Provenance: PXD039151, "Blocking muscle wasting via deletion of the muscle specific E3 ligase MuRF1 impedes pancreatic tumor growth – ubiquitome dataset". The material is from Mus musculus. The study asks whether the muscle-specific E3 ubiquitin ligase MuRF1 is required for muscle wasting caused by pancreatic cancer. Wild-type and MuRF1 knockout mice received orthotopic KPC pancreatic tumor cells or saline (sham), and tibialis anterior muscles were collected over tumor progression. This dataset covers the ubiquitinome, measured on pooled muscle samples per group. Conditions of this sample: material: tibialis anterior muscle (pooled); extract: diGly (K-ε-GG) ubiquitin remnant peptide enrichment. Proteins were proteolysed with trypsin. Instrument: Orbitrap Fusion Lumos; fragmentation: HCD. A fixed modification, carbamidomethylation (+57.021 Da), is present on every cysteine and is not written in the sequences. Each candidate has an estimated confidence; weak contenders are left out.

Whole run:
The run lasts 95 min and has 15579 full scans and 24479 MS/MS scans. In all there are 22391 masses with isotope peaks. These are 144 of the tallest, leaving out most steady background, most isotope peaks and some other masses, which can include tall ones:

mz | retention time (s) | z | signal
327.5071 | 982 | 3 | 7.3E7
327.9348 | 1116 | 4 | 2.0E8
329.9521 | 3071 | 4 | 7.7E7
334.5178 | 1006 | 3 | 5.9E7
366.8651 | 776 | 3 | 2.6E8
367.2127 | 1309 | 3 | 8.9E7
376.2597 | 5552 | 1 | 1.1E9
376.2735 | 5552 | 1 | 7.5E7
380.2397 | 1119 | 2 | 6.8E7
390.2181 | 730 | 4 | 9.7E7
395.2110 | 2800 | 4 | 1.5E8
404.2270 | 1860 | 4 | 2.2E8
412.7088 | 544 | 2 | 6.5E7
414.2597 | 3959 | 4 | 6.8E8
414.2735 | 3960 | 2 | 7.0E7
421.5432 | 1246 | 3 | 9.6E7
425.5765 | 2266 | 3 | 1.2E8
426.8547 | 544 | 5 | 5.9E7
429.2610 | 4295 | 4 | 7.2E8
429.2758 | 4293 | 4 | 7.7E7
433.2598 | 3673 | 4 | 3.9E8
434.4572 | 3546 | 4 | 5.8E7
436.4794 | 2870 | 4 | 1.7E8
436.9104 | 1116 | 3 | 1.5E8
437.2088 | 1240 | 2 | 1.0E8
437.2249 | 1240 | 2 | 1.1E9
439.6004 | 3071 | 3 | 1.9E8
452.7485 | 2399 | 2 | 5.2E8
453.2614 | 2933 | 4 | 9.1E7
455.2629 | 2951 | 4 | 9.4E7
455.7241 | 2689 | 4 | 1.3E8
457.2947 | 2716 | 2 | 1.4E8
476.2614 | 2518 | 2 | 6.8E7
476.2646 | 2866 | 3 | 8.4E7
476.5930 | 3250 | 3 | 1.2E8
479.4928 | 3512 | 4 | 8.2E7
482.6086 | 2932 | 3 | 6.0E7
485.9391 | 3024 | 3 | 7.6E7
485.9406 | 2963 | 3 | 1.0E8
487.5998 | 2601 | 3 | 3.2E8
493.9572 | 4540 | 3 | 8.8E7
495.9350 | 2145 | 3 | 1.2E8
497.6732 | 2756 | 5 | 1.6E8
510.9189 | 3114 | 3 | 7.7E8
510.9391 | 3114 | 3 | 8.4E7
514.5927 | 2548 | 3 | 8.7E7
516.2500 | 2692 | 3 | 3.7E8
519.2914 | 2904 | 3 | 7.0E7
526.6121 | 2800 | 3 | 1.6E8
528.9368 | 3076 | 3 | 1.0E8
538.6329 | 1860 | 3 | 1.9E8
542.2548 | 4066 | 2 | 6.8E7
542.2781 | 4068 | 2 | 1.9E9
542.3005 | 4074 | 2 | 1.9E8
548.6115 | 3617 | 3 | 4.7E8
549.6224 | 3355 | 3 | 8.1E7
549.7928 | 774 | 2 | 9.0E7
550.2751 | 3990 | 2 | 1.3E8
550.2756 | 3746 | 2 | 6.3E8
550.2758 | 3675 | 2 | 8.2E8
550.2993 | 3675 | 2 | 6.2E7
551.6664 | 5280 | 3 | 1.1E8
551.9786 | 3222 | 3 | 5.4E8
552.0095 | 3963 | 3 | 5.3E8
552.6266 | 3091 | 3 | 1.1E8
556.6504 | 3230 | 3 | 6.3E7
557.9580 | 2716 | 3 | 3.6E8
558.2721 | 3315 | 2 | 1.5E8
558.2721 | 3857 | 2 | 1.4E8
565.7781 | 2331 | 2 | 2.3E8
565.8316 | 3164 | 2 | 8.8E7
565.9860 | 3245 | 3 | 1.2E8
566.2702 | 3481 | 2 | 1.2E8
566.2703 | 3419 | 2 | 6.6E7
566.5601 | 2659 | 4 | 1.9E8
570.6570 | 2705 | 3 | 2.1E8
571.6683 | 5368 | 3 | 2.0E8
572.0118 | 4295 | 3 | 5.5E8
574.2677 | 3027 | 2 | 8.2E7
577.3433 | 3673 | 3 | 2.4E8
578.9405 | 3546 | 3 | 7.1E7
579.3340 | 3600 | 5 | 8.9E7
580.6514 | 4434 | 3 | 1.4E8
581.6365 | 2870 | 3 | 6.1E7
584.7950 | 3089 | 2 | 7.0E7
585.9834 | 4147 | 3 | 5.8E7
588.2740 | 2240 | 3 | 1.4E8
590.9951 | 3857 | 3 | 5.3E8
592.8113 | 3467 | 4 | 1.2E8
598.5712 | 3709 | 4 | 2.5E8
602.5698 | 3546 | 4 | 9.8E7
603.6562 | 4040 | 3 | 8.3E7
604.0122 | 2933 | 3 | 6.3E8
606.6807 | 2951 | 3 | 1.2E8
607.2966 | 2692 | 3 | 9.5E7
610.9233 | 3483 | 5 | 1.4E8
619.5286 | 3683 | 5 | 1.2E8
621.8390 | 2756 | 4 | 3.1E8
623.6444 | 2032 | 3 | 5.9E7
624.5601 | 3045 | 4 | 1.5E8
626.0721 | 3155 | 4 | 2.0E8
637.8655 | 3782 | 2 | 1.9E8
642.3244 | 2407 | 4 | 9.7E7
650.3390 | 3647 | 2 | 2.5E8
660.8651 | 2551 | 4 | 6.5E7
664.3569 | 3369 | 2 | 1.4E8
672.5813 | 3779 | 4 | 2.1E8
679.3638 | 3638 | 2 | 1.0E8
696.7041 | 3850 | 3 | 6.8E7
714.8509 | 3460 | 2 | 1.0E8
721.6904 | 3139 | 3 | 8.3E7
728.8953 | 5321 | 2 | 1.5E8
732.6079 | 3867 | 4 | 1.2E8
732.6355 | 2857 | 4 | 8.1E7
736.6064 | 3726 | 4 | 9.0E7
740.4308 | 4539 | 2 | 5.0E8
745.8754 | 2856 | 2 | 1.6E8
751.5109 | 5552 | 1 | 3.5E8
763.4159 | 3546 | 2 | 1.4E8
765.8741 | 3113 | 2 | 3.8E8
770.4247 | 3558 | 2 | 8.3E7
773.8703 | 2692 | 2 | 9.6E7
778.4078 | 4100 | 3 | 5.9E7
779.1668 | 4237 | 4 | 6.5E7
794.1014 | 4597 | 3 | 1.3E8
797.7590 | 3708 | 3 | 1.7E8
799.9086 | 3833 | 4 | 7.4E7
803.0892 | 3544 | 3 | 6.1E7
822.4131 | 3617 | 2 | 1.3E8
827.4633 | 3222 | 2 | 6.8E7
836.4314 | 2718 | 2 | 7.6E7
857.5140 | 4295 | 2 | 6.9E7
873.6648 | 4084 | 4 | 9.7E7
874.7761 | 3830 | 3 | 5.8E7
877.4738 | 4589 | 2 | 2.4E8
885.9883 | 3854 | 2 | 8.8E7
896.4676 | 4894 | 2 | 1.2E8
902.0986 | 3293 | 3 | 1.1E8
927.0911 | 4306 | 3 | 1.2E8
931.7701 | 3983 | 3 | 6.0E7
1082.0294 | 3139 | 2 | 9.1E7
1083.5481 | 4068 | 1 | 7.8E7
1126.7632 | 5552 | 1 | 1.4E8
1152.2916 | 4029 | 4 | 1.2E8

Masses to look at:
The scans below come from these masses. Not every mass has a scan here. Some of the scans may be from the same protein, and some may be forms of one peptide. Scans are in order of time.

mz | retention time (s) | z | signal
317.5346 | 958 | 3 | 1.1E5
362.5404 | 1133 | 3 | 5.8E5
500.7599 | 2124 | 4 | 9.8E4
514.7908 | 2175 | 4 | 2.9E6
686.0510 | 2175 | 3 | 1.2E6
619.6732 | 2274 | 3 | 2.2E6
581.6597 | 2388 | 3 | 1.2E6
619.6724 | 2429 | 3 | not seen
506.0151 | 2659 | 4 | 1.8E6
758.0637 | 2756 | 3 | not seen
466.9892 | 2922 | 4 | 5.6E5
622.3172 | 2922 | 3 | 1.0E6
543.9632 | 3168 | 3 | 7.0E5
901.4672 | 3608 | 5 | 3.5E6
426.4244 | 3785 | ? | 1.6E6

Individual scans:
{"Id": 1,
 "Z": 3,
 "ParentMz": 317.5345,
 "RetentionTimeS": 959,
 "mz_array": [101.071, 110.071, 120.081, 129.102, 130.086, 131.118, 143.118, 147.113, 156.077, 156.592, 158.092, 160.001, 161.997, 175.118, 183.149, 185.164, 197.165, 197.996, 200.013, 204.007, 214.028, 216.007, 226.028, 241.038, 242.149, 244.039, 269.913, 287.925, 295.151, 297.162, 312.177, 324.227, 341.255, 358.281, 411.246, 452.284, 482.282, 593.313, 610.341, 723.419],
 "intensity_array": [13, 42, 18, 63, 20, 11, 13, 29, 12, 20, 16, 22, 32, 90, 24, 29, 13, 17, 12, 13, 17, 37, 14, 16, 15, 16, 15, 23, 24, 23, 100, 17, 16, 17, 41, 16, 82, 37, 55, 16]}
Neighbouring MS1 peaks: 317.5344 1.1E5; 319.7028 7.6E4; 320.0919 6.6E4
Labelled peaks:
175.118	y1+
312.177	y2+
156.592	y2++
411.246	y3+
482.282	y4+
610.341	y5+
723.419	y6+
341.255	b3+
158.092	y1-NH3+
295.151	y2-NH3+
593.313	y5-NH3+
297.162	y5-NH3++
324.227	b3-NH3+
452.284	b4-NH3+
242.149	int. LQ
101.071	imm(Q)
110.071	imm(H)
Matches:
1. KVLQAVHR - 99%
Source protein: Reticulon-2 (Rtn2, O70622)

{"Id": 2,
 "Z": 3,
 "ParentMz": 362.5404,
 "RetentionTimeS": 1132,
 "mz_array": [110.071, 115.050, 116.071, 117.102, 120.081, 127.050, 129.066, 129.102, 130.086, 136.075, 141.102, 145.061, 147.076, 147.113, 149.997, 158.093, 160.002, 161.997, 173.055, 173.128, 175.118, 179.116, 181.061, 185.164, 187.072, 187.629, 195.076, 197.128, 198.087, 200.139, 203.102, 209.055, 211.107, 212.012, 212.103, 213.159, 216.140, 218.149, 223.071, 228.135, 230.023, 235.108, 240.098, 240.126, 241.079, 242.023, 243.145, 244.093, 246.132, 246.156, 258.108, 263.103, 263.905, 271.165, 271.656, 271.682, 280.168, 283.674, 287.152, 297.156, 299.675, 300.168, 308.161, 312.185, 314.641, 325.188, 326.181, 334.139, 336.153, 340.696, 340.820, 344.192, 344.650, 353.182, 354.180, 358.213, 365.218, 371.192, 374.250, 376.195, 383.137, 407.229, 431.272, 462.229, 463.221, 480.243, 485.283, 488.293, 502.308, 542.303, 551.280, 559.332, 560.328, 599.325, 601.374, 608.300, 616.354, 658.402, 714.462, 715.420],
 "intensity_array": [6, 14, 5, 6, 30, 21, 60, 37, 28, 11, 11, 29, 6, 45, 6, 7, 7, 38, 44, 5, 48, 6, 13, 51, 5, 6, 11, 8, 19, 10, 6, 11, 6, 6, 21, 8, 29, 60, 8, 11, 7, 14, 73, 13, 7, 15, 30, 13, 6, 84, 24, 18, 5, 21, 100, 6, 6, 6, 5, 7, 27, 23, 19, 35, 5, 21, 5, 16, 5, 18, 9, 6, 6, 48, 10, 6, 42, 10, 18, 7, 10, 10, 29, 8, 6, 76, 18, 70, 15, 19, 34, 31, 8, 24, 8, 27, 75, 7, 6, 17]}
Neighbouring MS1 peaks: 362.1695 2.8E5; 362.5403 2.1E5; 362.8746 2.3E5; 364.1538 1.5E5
Labelled peaks:
175.118	y1+
246.156	y2+
488.293	y3+
616.354	y4+
715.420	y5+
358.213	y5++
258.108	b2+
371.192	b3+
158.093	y1-NH3+
599.325	y4-NH3+
300.168	y4-NH3++
240.098	b2-H2O+
241.079	b2-NH3+
353.182	b3-H2O+
Matches:
1. EQLVQK[GG]AR - 95%
Source protein: 14-3-3 protein gamma (Ywhag, P61982)

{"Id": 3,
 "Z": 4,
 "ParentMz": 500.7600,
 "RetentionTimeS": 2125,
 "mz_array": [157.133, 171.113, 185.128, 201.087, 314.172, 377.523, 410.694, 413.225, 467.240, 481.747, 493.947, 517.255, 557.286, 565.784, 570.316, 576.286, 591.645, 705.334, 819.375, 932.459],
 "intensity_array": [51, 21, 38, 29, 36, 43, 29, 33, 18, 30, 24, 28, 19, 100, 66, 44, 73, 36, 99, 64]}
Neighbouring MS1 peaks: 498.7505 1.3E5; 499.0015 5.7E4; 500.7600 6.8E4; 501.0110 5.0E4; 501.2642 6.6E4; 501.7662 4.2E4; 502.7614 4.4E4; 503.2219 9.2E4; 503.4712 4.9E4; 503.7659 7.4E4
Labelled peaks:
413.225	y3+
576.286	y4+
705.334	y5+
819.375	y6+
932.459	y7+
517.255	y8++
565.784	y9++
377.523	y9+++
185.128	b2+
314.172	b3+
157.133	a2+
201.087	int. AE
Matches:
1. LAELK[GG]SNPTLNEYHTR - 99%
Source protein: Apolipoprotein A-I (Apoa1, Q00623)

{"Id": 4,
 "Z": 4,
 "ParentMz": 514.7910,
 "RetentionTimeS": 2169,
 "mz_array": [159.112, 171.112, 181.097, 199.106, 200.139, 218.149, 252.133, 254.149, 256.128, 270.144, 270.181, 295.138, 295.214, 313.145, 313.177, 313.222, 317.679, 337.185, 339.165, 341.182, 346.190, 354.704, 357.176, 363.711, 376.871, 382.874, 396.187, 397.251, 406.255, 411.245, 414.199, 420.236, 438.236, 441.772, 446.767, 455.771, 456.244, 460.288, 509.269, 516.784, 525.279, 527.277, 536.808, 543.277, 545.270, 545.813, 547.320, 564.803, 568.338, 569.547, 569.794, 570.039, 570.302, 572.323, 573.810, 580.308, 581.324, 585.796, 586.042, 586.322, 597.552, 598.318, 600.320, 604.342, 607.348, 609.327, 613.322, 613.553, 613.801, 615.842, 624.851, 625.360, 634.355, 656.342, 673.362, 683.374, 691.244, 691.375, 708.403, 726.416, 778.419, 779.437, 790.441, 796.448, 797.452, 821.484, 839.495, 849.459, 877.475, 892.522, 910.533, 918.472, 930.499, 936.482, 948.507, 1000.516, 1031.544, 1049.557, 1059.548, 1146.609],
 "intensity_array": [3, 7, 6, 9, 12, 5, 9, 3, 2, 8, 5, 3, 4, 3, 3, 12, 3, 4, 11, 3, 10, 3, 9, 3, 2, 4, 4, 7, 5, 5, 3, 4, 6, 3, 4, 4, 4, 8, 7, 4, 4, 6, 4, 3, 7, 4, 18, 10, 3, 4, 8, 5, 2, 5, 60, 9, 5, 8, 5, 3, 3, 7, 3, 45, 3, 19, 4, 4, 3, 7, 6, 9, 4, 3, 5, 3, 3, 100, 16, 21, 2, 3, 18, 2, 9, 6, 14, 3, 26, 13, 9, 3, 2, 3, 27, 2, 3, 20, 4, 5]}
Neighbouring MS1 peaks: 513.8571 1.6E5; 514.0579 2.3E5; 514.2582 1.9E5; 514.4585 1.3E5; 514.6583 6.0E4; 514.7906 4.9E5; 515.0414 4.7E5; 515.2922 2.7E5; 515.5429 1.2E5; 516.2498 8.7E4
Labelled peaks:
218.149	y2+
460.288	y3+
547.320	y4+
604.342	y5+
691.375	y6+
346.190	y6++
790.441	y7+
877.475	y8+
948.507	y9+
1049.557	y10+
525.279	y10++
1146.609	y11+
573.810	y11++
382.874	y11+++
609.327	y12++
200.139	b2+
313.222	b3+
568.338	b6+
625.360	b7+
726.416	b8+
363.711	b8++
839.495	b9+
910.533	b10+
455.771	b10++
586.322	y5-H2O+
673.362	y6-H2O+
337.185	y6-H2O++
930.499	y9-H2O+
1031.544	y10-H2O+
564.803	y11-H2O++
600.320	y12-H2O++
295.214	b3-H2O+
607.348	b7-H2O+
708.403	b8-H2O+
354.704	b8-H2O++
821.484	b9-H2O+
411.245	b9-H2O++
892.522	b10-H2O+
446.767	b10-H2O++
545.813	b12-H2O++
624.851	b14-H2O++
171.112	int. PT-CO
181.097	int. PT-H2O
199.106	int. PT
252.133	int. APT-H2O
256.128	int. PGT
270.144	int. APT
341.182	int. APTA
357.176	int. PTAS
414.199	int. PGTGT
456.244	int. PTASV
543.277	int. PTASVS
Matches:
1. AKIPGTGTLAPTASVSGSK[GG]AK - 99%
Source protein: Reticulon-2 (Rtn2, O70622)

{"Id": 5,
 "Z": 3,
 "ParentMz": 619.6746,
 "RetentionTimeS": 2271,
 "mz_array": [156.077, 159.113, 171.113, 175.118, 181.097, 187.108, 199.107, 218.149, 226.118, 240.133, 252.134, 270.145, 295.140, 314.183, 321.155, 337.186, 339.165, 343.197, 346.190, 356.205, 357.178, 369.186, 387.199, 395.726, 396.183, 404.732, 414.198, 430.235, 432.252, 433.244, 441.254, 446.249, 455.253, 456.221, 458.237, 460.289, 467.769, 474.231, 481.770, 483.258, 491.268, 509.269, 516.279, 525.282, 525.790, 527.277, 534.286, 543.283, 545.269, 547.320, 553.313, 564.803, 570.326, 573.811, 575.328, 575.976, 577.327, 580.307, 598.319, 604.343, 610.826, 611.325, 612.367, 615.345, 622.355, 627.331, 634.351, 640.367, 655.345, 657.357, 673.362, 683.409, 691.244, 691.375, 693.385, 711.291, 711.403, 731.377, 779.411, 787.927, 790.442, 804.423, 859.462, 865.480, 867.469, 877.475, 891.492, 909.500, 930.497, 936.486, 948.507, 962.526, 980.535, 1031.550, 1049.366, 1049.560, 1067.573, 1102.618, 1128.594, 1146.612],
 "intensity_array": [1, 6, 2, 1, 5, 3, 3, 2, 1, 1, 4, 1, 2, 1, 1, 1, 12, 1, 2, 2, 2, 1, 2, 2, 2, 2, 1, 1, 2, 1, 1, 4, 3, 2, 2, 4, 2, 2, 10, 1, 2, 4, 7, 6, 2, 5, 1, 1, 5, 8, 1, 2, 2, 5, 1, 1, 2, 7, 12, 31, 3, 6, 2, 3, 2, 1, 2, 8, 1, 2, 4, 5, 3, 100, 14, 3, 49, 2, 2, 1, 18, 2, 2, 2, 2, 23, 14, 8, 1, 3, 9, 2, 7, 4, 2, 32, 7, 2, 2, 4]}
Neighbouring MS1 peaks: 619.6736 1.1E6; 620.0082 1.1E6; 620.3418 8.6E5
Relative to scan 4, the neutral mass is about 199.13 Da lighter. Shared peaks include scan 4's y6++, y7+, y8+, y9+, y10+, y10++, y11+ and y11++. Moved by the same mass: that scan's b8+ to 527.277 (b6+ here), b9+ to 640.367 (b7+ here), b10+ to 711.403 (b8+ here).
Labelled peaks:
218.149	y2+
460.289	y3+
547.320	y4+
604.343	y5+
691.375	y6+
346.190	y6++
790.442	y7+
395.726	y7++
877.475	y8+
948.507	y9+
1049.560	y10+
525.282	y10++
1146.612	y11+
573.811	y11++
527.277	b6+
640.367	b7+
711.403	b8+
909.500	b10+
980.535	b11+
1067.573	b12+
673.362	y6-H2O+
337.186	y6-H2O++
859.462	y8-H2O+
430.235	y8-H2O++
930.497	y9-H2O+
1031.550	y10-H2O+
516.279	y10-H2O++
1128.594	y11-H2O+
564.803	y11-H2O++
657.357	y13-NH3++
509.269	b6-H2O+
622.355	b7-H2O+
693.385	b8-H2O+
891.492	b10-H2O+
962.526	b11-H2O+
683.409	a8+
159.113	int. SV-CO
171.113	int. PT-CO
181.097	int. PT-H2O
187.108	int. SV
199.107	int. PT
252.134	int. APT-H2O
270.145	int. APT
314.183	int. K[GG]A
343.197	int. GTLA
357.178	int. PTAS
369.186	int. GSK[GG]-H2O
387.199	int. GSK[GG]
414.198	int. PGTGT
458.237	int. GSK[GG]A
474.231	int. SGSK[GG]
Matches:
1. IPGTGTLAPTASVSGSK[GG]AK - 98%
Source protein: Reticulon-2 (Rtn2, O70622)

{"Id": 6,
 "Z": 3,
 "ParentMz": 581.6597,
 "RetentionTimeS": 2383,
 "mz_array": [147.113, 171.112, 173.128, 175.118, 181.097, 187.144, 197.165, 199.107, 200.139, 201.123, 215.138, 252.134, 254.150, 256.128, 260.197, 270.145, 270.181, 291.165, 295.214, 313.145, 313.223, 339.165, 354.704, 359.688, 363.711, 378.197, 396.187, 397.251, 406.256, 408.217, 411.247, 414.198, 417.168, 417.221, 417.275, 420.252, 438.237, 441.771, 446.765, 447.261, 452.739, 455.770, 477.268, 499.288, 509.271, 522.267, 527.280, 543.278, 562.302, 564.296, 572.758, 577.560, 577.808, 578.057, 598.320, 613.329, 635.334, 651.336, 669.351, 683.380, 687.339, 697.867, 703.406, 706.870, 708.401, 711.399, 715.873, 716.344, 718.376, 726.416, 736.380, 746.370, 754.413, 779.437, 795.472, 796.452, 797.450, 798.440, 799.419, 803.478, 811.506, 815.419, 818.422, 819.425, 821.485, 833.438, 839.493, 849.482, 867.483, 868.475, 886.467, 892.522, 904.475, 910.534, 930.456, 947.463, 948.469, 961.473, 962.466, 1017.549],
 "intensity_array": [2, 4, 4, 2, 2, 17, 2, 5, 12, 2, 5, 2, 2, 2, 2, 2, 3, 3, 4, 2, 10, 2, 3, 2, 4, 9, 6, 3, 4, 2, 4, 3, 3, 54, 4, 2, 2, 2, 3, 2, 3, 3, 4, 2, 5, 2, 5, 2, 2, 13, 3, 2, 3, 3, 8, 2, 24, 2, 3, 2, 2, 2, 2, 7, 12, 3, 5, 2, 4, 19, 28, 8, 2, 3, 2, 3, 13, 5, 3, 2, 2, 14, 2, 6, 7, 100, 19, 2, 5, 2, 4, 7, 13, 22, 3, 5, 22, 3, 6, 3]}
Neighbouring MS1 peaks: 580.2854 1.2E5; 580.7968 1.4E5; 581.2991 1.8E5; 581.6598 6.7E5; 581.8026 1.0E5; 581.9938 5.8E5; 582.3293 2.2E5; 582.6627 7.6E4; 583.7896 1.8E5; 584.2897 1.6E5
Relative to scan 4, the neutral mass is about 313.18 Da lighter. Recurring here: scan 4's b2+, b3+, b8+, b8++, b9+, b10+ and b10++. Shifted by that mass: scan 4's y3+ to 147.113 (y1+ here), y5+ to 291.165 (y3+ here), y6+ to 378.197 (y4+ here), y7+ to 477.268 (y5+ here), y8+ to 564.296 (y6+ here).
Labelled peaks:
147.113	y1+
291.165	y3+
378.197	y4+
477.268	y5+
564.296	y6+
635.334	y7+
736.380	y8+
833.438	y9+
417.221	y9++
904.475	y10+
452.739	y10++
1017.549	y11+
715.873	y16++
200.139	b2+
313.223	b3+
726.416	b8+
363.711	b8++
839.493	b9+
420.252	b9++
910.534	b10+
455.770	b10++
683.380	b15++
718.376	y8-H2O+
359.688	y8-H2O++
815.419	y9-H2O+
408.217	y9-H2O++
886.467	y10-H2O+
706.870	y16-H2O++
295.214	b3-H2O+
708.401	b8-H2O+
354.704	b8-H2O++
821.485	b9-H2O+
411.247	b9-H2O++
892.522	b10-H2O+
446.765	b10-H2O++
447.261	b10-NH3++
811.506	a9+
171.112	int. PT-CO
181.097	int. PT-H2O
187.144	int. TL-CO
199.107	int. PT
215.138	int. TL
252.134	int. APT-H2O
256.128	int. PGT
270.145	int. APT
414.198	int. PGTGT
527.280	int. PGTGTL
543.278	int. PTASVS
Matches:
1. AKIPGTGTLAPTASVSGSK - 99%
Source protein: Reticulon-2 (Rtn2, O70622)

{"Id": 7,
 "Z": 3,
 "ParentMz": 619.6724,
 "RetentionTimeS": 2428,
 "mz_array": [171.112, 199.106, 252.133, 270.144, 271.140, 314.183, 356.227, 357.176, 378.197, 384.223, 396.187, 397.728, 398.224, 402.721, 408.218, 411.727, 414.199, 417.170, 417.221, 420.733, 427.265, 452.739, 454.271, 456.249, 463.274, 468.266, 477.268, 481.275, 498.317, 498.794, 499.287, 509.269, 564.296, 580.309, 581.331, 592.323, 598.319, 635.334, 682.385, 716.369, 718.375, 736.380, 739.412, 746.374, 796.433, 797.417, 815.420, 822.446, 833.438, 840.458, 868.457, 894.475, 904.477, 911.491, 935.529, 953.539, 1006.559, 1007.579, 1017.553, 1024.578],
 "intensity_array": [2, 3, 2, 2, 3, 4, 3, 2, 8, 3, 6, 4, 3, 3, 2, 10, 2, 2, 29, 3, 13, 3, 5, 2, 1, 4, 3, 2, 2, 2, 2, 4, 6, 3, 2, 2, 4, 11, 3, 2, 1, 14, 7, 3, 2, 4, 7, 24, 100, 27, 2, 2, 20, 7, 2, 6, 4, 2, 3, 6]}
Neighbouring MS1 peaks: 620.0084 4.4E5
Relative to scan 6, this peptide measures about 114.04 Da heavier. The peaks in common include that scan's y6+, y7+, y8+, y9+, y9++, y10+, y10++ and y11+. Moved by the same mass, divided by the ion's charge: that scan's b2+ to 314.183, b3+ to 427.265, b8+ to 840.458, b8++ to 420.733, b9+ to 953.539.
Labelled peaks:
378.197	y4+
477.268	y5+
564.296	y6+
635.334	y7+
736.380	y8+
833.438	y9+
417.221	y9++
904.477	y10+
452.739	y10++
1017.553	y11+
314.183	b2+
427.265	b3+
581.331	b5+
682.385	b6+
739.412	b7+
840.458	b8+
420.733	b8++
953.539	b9+
1024.578	b10+
718.375	y8-H2O+
815.420	y9-H2O+
408.218	y9-H2O++
822.446	b8-H2O+
411.727	b8-H2O++
935.529	b9-H2O+
468.266	b9-H2O++
1006.559	b10-H2O+
171.112	int. PT-CO
199.106	int. PT
252.133	int. APT-H2O
270.144	int. APT
356.227	int. K[GG]I
357.176	int. PTAS
414.199	int. PGTGT
Matches:
1. AK[GG]IPGTGTLAPTASVSGSK - 99%
Source protein: Reticulon-2 (Rtn2, O70622)

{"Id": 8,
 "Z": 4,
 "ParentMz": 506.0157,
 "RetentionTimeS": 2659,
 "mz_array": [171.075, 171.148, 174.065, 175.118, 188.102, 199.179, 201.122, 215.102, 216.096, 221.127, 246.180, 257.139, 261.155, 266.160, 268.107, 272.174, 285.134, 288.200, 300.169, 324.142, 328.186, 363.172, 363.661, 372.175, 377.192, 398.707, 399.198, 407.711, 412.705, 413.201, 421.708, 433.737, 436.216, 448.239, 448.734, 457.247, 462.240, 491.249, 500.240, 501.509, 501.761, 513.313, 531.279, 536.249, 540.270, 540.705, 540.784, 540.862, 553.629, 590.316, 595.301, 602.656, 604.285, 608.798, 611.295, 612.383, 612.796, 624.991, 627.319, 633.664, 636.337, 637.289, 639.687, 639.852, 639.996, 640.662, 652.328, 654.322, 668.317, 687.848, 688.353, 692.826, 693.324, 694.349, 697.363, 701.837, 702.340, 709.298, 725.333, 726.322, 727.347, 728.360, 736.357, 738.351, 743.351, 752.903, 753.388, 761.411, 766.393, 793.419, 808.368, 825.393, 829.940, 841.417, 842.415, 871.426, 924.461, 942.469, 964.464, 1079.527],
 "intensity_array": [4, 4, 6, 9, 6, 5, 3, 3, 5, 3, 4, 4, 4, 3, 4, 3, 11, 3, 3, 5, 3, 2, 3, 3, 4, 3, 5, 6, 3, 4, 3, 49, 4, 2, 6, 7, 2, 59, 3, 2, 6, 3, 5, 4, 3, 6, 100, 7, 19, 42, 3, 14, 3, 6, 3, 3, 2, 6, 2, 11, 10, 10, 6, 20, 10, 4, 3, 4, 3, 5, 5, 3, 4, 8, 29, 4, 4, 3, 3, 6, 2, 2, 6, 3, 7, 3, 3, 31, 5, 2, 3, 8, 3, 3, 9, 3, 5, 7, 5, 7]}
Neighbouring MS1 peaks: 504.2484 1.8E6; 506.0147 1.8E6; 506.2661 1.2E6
Labelled peaks:
175.118	y1+
654.322	y4+
753.388	y5+
377.192	y5++
433.737	y6++
491.249	y7++
540.784	y8++
590.316	y9++
639.852	y10++
697.363	y11++
761.411	y12++
829.940	y13++
553.629	y13+++
602.656	y14+++
636.337	y15+++
216.096	b2+
363.172	b3+
743.351	b6+
372.175	b6++
842.415	b7+
421.708	b7++
637.289	y4-NH3+
736.357	y5-NH3+
964.464	y7-NH3+
688.353	y11-H2O++
752.903	y12-NH3++
611.295	b5-NH3+
725.333	b6-H2O+
726.322	b6-NH3+
363.661	b6-NH3++
825.393	b7-NH3+
412.705	b7-H2O++
413.201	b7-NH3++
924.461	b8-NH3+
462.240	b8-H2O++
188.102	a2+
501.509	precursor-H2O++++
501.761	precursor-NH3++++
215.102	int. DV
257.139	int. FH-CO
266.160	int. HK
285.134	int. FH
328.186	int. VDL
536.249	int. LVCY
Matches:
1. NTFHKDVVVDLVCYRR - 99%
Source protein: 2-oxoglutarate dehydrogenase complex component E1 (Ogdh, Q60597)

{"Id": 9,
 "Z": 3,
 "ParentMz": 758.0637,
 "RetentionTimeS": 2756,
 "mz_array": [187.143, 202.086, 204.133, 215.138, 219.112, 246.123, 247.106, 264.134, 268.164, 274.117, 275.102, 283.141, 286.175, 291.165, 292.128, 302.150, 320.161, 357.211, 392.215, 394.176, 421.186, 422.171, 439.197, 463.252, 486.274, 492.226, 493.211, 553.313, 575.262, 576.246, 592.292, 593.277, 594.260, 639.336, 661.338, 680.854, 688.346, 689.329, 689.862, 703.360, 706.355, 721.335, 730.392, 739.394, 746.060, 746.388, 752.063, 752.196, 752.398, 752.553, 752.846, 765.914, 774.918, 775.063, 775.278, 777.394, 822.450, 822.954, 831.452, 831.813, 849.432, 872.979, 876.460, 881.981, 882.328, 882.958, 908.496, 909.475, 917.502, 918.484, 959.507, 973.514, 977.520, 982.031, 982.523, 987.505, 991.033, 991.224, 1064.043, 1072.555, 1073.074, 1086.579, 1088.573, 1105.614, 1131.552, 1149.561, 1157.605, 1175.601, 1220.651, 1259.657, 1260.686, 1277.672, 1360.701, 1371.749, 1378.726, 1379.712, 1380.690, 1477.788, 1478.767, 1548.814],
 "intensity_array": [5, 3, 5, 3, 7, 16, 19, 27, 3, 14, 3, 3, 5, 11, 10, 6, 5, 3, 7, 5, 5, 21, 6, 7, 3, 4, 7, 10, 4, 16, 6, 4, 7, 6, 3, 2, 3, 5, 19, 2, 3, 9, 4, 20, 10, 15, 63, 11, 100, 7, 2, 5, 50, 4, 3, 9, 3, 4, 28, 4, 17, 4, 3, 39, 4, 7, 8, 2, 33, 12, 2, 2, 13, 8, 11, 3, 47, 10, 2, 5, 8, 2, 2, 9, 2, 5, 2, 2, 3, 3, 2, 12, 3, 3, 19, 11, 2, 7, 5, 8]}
Labelled peaks:
204.133	y2+
291.165	y3+
392.215	y4+
463.252	y5+
215.138	b2+
1277.672	b11+
639.336	b11++
1477.788	b13+
739.394	b13++
1548.814	b14+
774.918	b14++
706.355	y7-H2O+
777.394	y8-H2O+
1259.657	b11-H2O+
730.392	b13-H2O++
765.914	b14-H2O++
187.143	a2+
752.063	precursor-H2O+++
486.274	int. ICLV
752.398	precursor-H2O+++ isotope
Matches:
1. TICLVTGTRKM[Oxidation]LSAFNATSGK - 90%
Source protein: Protein FAM234B (Fam234b, Q8BYI8)

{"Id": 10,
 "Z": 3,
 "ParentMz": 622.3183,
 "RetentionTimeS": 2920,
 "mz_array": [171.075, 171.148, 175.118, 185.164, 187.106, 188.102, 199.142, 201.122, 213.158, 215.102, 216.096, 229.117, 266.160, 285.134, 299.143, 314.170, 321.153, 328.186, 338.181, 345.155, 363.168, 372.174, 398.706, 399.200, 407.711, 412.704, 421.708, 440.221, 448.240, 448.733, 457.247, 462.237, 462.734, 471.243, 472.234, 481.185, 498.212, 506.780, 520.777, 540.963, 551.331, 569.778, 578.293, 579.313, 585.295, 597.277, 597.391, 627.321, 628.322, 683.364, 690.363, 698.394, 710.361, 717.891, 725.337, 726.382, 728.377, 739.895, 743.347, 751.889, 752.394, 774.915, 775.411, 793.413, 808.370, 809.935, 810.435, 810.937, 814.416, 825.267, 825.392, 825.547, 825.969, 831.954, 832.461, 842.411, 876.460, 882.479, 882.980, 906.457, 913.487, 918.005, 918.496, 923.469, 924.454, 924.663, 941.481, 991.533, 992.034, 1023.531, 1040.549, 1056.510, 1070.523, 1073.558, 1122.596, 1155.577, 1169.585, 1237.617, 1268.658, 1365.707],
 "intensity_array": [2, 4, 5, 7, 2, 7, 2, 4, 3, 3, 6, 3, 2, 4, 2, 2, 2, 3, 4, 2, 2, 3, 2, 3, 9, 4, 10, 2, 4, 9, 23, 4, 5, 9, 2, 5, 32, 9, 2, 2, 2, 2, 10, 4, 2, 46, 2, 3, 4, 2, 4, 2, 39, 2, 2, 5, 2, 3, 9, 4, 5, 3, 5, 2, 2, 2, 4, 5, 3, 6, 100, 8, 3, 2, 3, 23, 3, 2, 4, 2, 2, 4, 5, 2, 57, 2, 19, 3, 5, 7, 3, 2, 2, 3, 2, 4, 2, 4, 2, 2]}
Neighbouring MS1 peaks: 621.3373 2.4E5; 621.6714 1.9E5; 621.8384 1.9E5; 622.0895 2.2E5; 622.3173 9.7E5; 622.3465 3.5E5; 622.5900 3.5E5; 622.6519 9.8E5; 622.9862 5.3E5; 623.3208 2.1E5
Against scan 8, this peptide measures about 156.10 Da lighter. Shared peaks include that scan's b2+, b3+, b6+, b6++, b7+, b7++ and y1+. Moved by the same mass, divided by the ion's charge: scan 8's y4+ to 498.212 (y3+ here), y5+ to 597.277 (y4+ here), y5++ to 299.143 (y4++ here), y8++ to 462.734 (y7++ here), y12++ to 683.364 (y11++ here).
Labelled peaks:
175.118	y1+
338.181	y2+
498.212	y3+
597.277	y4+
299.143	y4++
710.361	y5+
825.392	y6+
924.454	y7+
462.734	y7++
1023.531	y8+
1122.596	y9+
1237.617	y10+
1365.707	y11+
683.364	y11++
751.889	y12++
216.096	b2+
363.168	b3+
628.322	b5+
743.347	b6+
372.174	b6++
842.411	b7+
421.708	b7++
941.481	b8+
471.243	b8++
1040.549	b9+
520.777	b9++
1155.577	b10+
578.293	b10++
1268.658	b11+
321.153	y2-NH3+
481.185	y3-NH3+
808.370	y6-NH3+
906.457	y7-H2O+
345.155	b3-H2O+
725.337	b6-H2O+
412.704	b7-H2O++
923.469	b8-H2O+
462.237	b8-H2O++
569.778	b10-NH3++
188.102	a2+
814.416	a7+
913.487	a8+
171.148	int. VV-CO
185.164	int. LV-CO
187.106	int. DV-CO
199.142	int. VV
201.122	int. DL-CO
213.158	int. LV
215.102	int. DV
229.117	int. DL
266.160	int. HK
285.134	int. FH
314.170	int. DVV
328.186	int. VDL
752.394	y12++ isotope
Matches:
1. NTFHKDVVVDLVCYR - 99%
Source protein: 2-oxoglutarate dehydrogenase complex component E1 (Ogdh, Q60597)

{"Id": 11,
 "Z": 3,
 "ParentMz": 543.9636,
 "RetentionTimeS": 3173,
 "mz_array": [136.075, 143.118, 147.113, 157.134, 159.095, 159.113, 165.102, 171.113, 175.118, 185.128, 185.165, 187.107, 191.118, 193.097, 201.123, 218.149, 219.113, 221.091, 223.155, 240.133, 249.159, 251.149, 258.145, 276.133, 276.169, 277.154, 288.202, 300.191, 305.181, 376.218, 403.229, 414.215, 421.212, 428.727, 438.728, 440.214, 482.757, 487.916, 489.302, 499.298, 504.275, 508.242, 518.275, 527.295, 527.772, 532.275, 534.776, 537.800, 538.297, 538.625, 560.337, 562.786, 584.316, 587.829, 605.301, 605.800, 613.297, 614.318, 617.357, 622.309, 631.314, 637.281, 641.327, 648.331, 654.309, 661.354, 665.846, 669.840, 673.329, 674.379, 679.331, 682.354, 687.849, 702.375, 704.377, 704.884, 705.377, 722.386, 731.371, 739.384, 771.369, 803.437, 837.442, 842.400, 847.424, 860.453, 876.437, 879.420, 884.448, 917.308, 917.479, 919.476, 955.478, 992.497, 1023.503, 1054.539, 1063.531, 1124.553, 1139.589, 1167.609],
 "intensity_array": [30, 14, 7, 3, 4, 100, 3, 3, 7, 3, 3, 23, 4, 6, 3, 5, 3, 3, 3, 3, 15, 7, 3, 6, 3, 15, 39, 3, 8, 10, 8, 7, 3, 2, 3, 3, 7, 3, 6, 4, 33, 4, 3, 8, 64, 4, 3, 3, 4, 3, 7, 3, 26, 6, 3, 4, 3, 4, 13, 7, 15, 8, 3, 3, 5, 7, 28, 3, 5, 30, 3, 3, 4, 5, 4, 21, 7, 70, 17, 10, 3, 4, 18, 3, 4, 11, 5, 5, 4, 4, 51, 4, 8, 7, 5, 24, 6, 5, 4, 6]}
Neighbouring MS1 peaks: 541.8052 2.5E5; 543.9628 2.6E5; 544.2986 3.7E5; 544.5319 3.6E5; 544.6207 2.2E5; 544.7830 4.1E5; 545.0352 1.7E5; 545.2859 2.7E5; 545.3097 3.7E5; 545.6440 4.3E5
Labelled peaks:
147.113	y1+
218.149	y2+
305.181	y3+
376.218	y4+
489.302	y5+
560.337	y6+
803.437	y8+
860.453	y9+
917.479	y10+
1054.539	y11+
527.772	y11++
1167.609	y12+
584.316	y12++
665.846	y13++
722.386	y14++
187.107	b2+
300.191	b3+
884.448	b9+
201.123	y2-NH3+
159.113	a2+
157.134	int. AL-CO
185.128	int. AL
223.155	int. IH-CO
249.159	int. IY-CO
251.149	int. IH
277.154	int. IY
414.215	int. YIH
527.295	int. IYIH
136.075	imm(Y)
Matches:
1. SVIYIHGGGWALASAK - 99%
Source protein: Neutral cholesterol ester hydrolase 1 (Nceh1, Q8BLF1)

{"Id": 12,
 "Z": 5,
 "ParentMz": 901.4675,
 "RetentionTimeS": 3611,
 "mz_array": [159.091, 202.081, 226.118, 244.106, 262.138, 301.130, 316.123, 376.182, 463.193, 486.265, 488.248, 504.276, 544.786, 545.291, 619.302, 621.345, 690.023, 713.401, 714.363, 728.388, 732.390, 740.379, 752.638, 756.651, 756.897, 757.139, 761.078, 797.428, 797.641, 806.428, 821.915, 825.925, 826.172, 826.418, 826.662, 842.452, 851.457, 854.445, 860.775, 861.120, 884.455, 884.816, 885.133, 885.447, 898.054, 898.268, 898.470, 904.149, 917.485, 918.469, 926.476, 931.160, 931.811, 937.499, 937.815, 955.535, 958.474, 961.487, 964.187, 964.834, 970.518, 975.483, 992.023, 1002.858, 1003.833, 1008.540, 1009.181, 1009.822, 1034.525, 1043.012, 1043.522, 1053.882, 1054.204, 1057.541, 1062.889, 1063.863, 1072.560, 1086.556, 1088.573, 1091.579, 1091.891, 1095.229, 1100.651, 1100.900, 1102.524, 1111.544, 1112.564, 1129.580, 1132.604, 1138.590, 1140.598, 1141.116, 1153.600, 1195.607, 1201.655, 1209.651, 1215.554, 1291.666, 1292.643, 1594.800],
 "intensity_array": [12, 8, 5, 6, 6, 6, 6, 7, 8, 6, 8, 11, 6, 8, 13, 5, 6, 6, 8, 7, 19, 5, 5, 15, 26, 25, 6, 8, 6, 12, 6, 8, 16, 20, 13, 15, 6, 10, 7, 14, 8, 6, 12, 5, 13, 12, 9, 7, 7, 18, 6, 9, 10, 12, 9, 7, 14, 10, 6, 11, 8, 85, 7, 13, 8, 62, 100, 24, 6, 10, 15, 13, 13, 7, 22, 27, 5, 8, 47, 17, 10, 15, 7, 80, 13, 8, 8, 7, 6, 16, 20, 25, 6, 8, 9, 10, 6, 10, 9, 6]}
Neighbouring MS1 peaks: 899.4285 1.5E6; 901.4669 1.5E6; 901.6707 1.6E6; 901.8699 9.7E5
Labelled peaks: none
Matches: no peptide assigned

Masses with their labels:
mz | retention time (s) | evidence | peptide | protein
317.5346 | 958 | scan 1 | KVLQAVHR | Rtn2
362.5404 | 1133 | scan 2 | EQLVQK[GG]AR | Ywhag
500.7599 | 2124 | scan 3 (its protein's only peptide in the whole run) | LAELK[GG]SNPTLNEYHTR | Apoa1 (rests on one peptide)
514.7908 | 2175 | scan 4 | AKIPGTGTLAPTASVSGSK[GG]AK | Rtn2
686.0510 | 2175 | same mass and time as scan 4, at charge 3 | AKIPGTGTLAPTASVSGSK[GG]AK | Rtn2
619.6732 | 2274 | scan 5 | IPGTGTLAPTASVSGSK[GG]AK | Rtn2
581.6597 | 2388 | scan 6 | AKIPGTGTLAPTASVSGSK | Rtn2
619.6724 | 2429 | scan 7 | AK[GG]IPGTGTLAPTASVSGSK | Rtn2
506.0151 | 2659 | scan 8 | NTFHKDVVVDLVCYRR | Ogdh
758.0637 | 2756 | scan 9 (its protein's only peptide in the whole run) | TICLVTGTRKM[Oxidation]LSAFNATSGK | Fam234b (rests on one peptide)
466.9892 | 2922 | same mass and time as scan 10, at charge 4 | NTFHKDVVVDLVCYR | Ogdh
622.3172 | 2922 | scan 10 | NTFHKDVVVDLVCYR | Ogdh
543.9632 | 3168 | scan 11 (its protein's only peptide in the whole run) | SVIYIHGGGWALASAK | Nceh1 (rests on one peptide)
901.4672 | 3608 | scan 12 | unknown | -
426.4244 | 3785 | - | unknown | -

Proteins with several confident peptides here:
- Scans 1, 4, 5, 6 and 7: 4 peptides of Reticulon-2 (Rtn2, O70622). These scans cover residues 326-333 and 449-469 of its 471 residues.
- Scans 8 and 10: 2 peptides of 2-oxoglutarate dehydrogenase complex component E1 (Ogdh, Q60597). These scans cover residues 495-510 of its 1023 residues.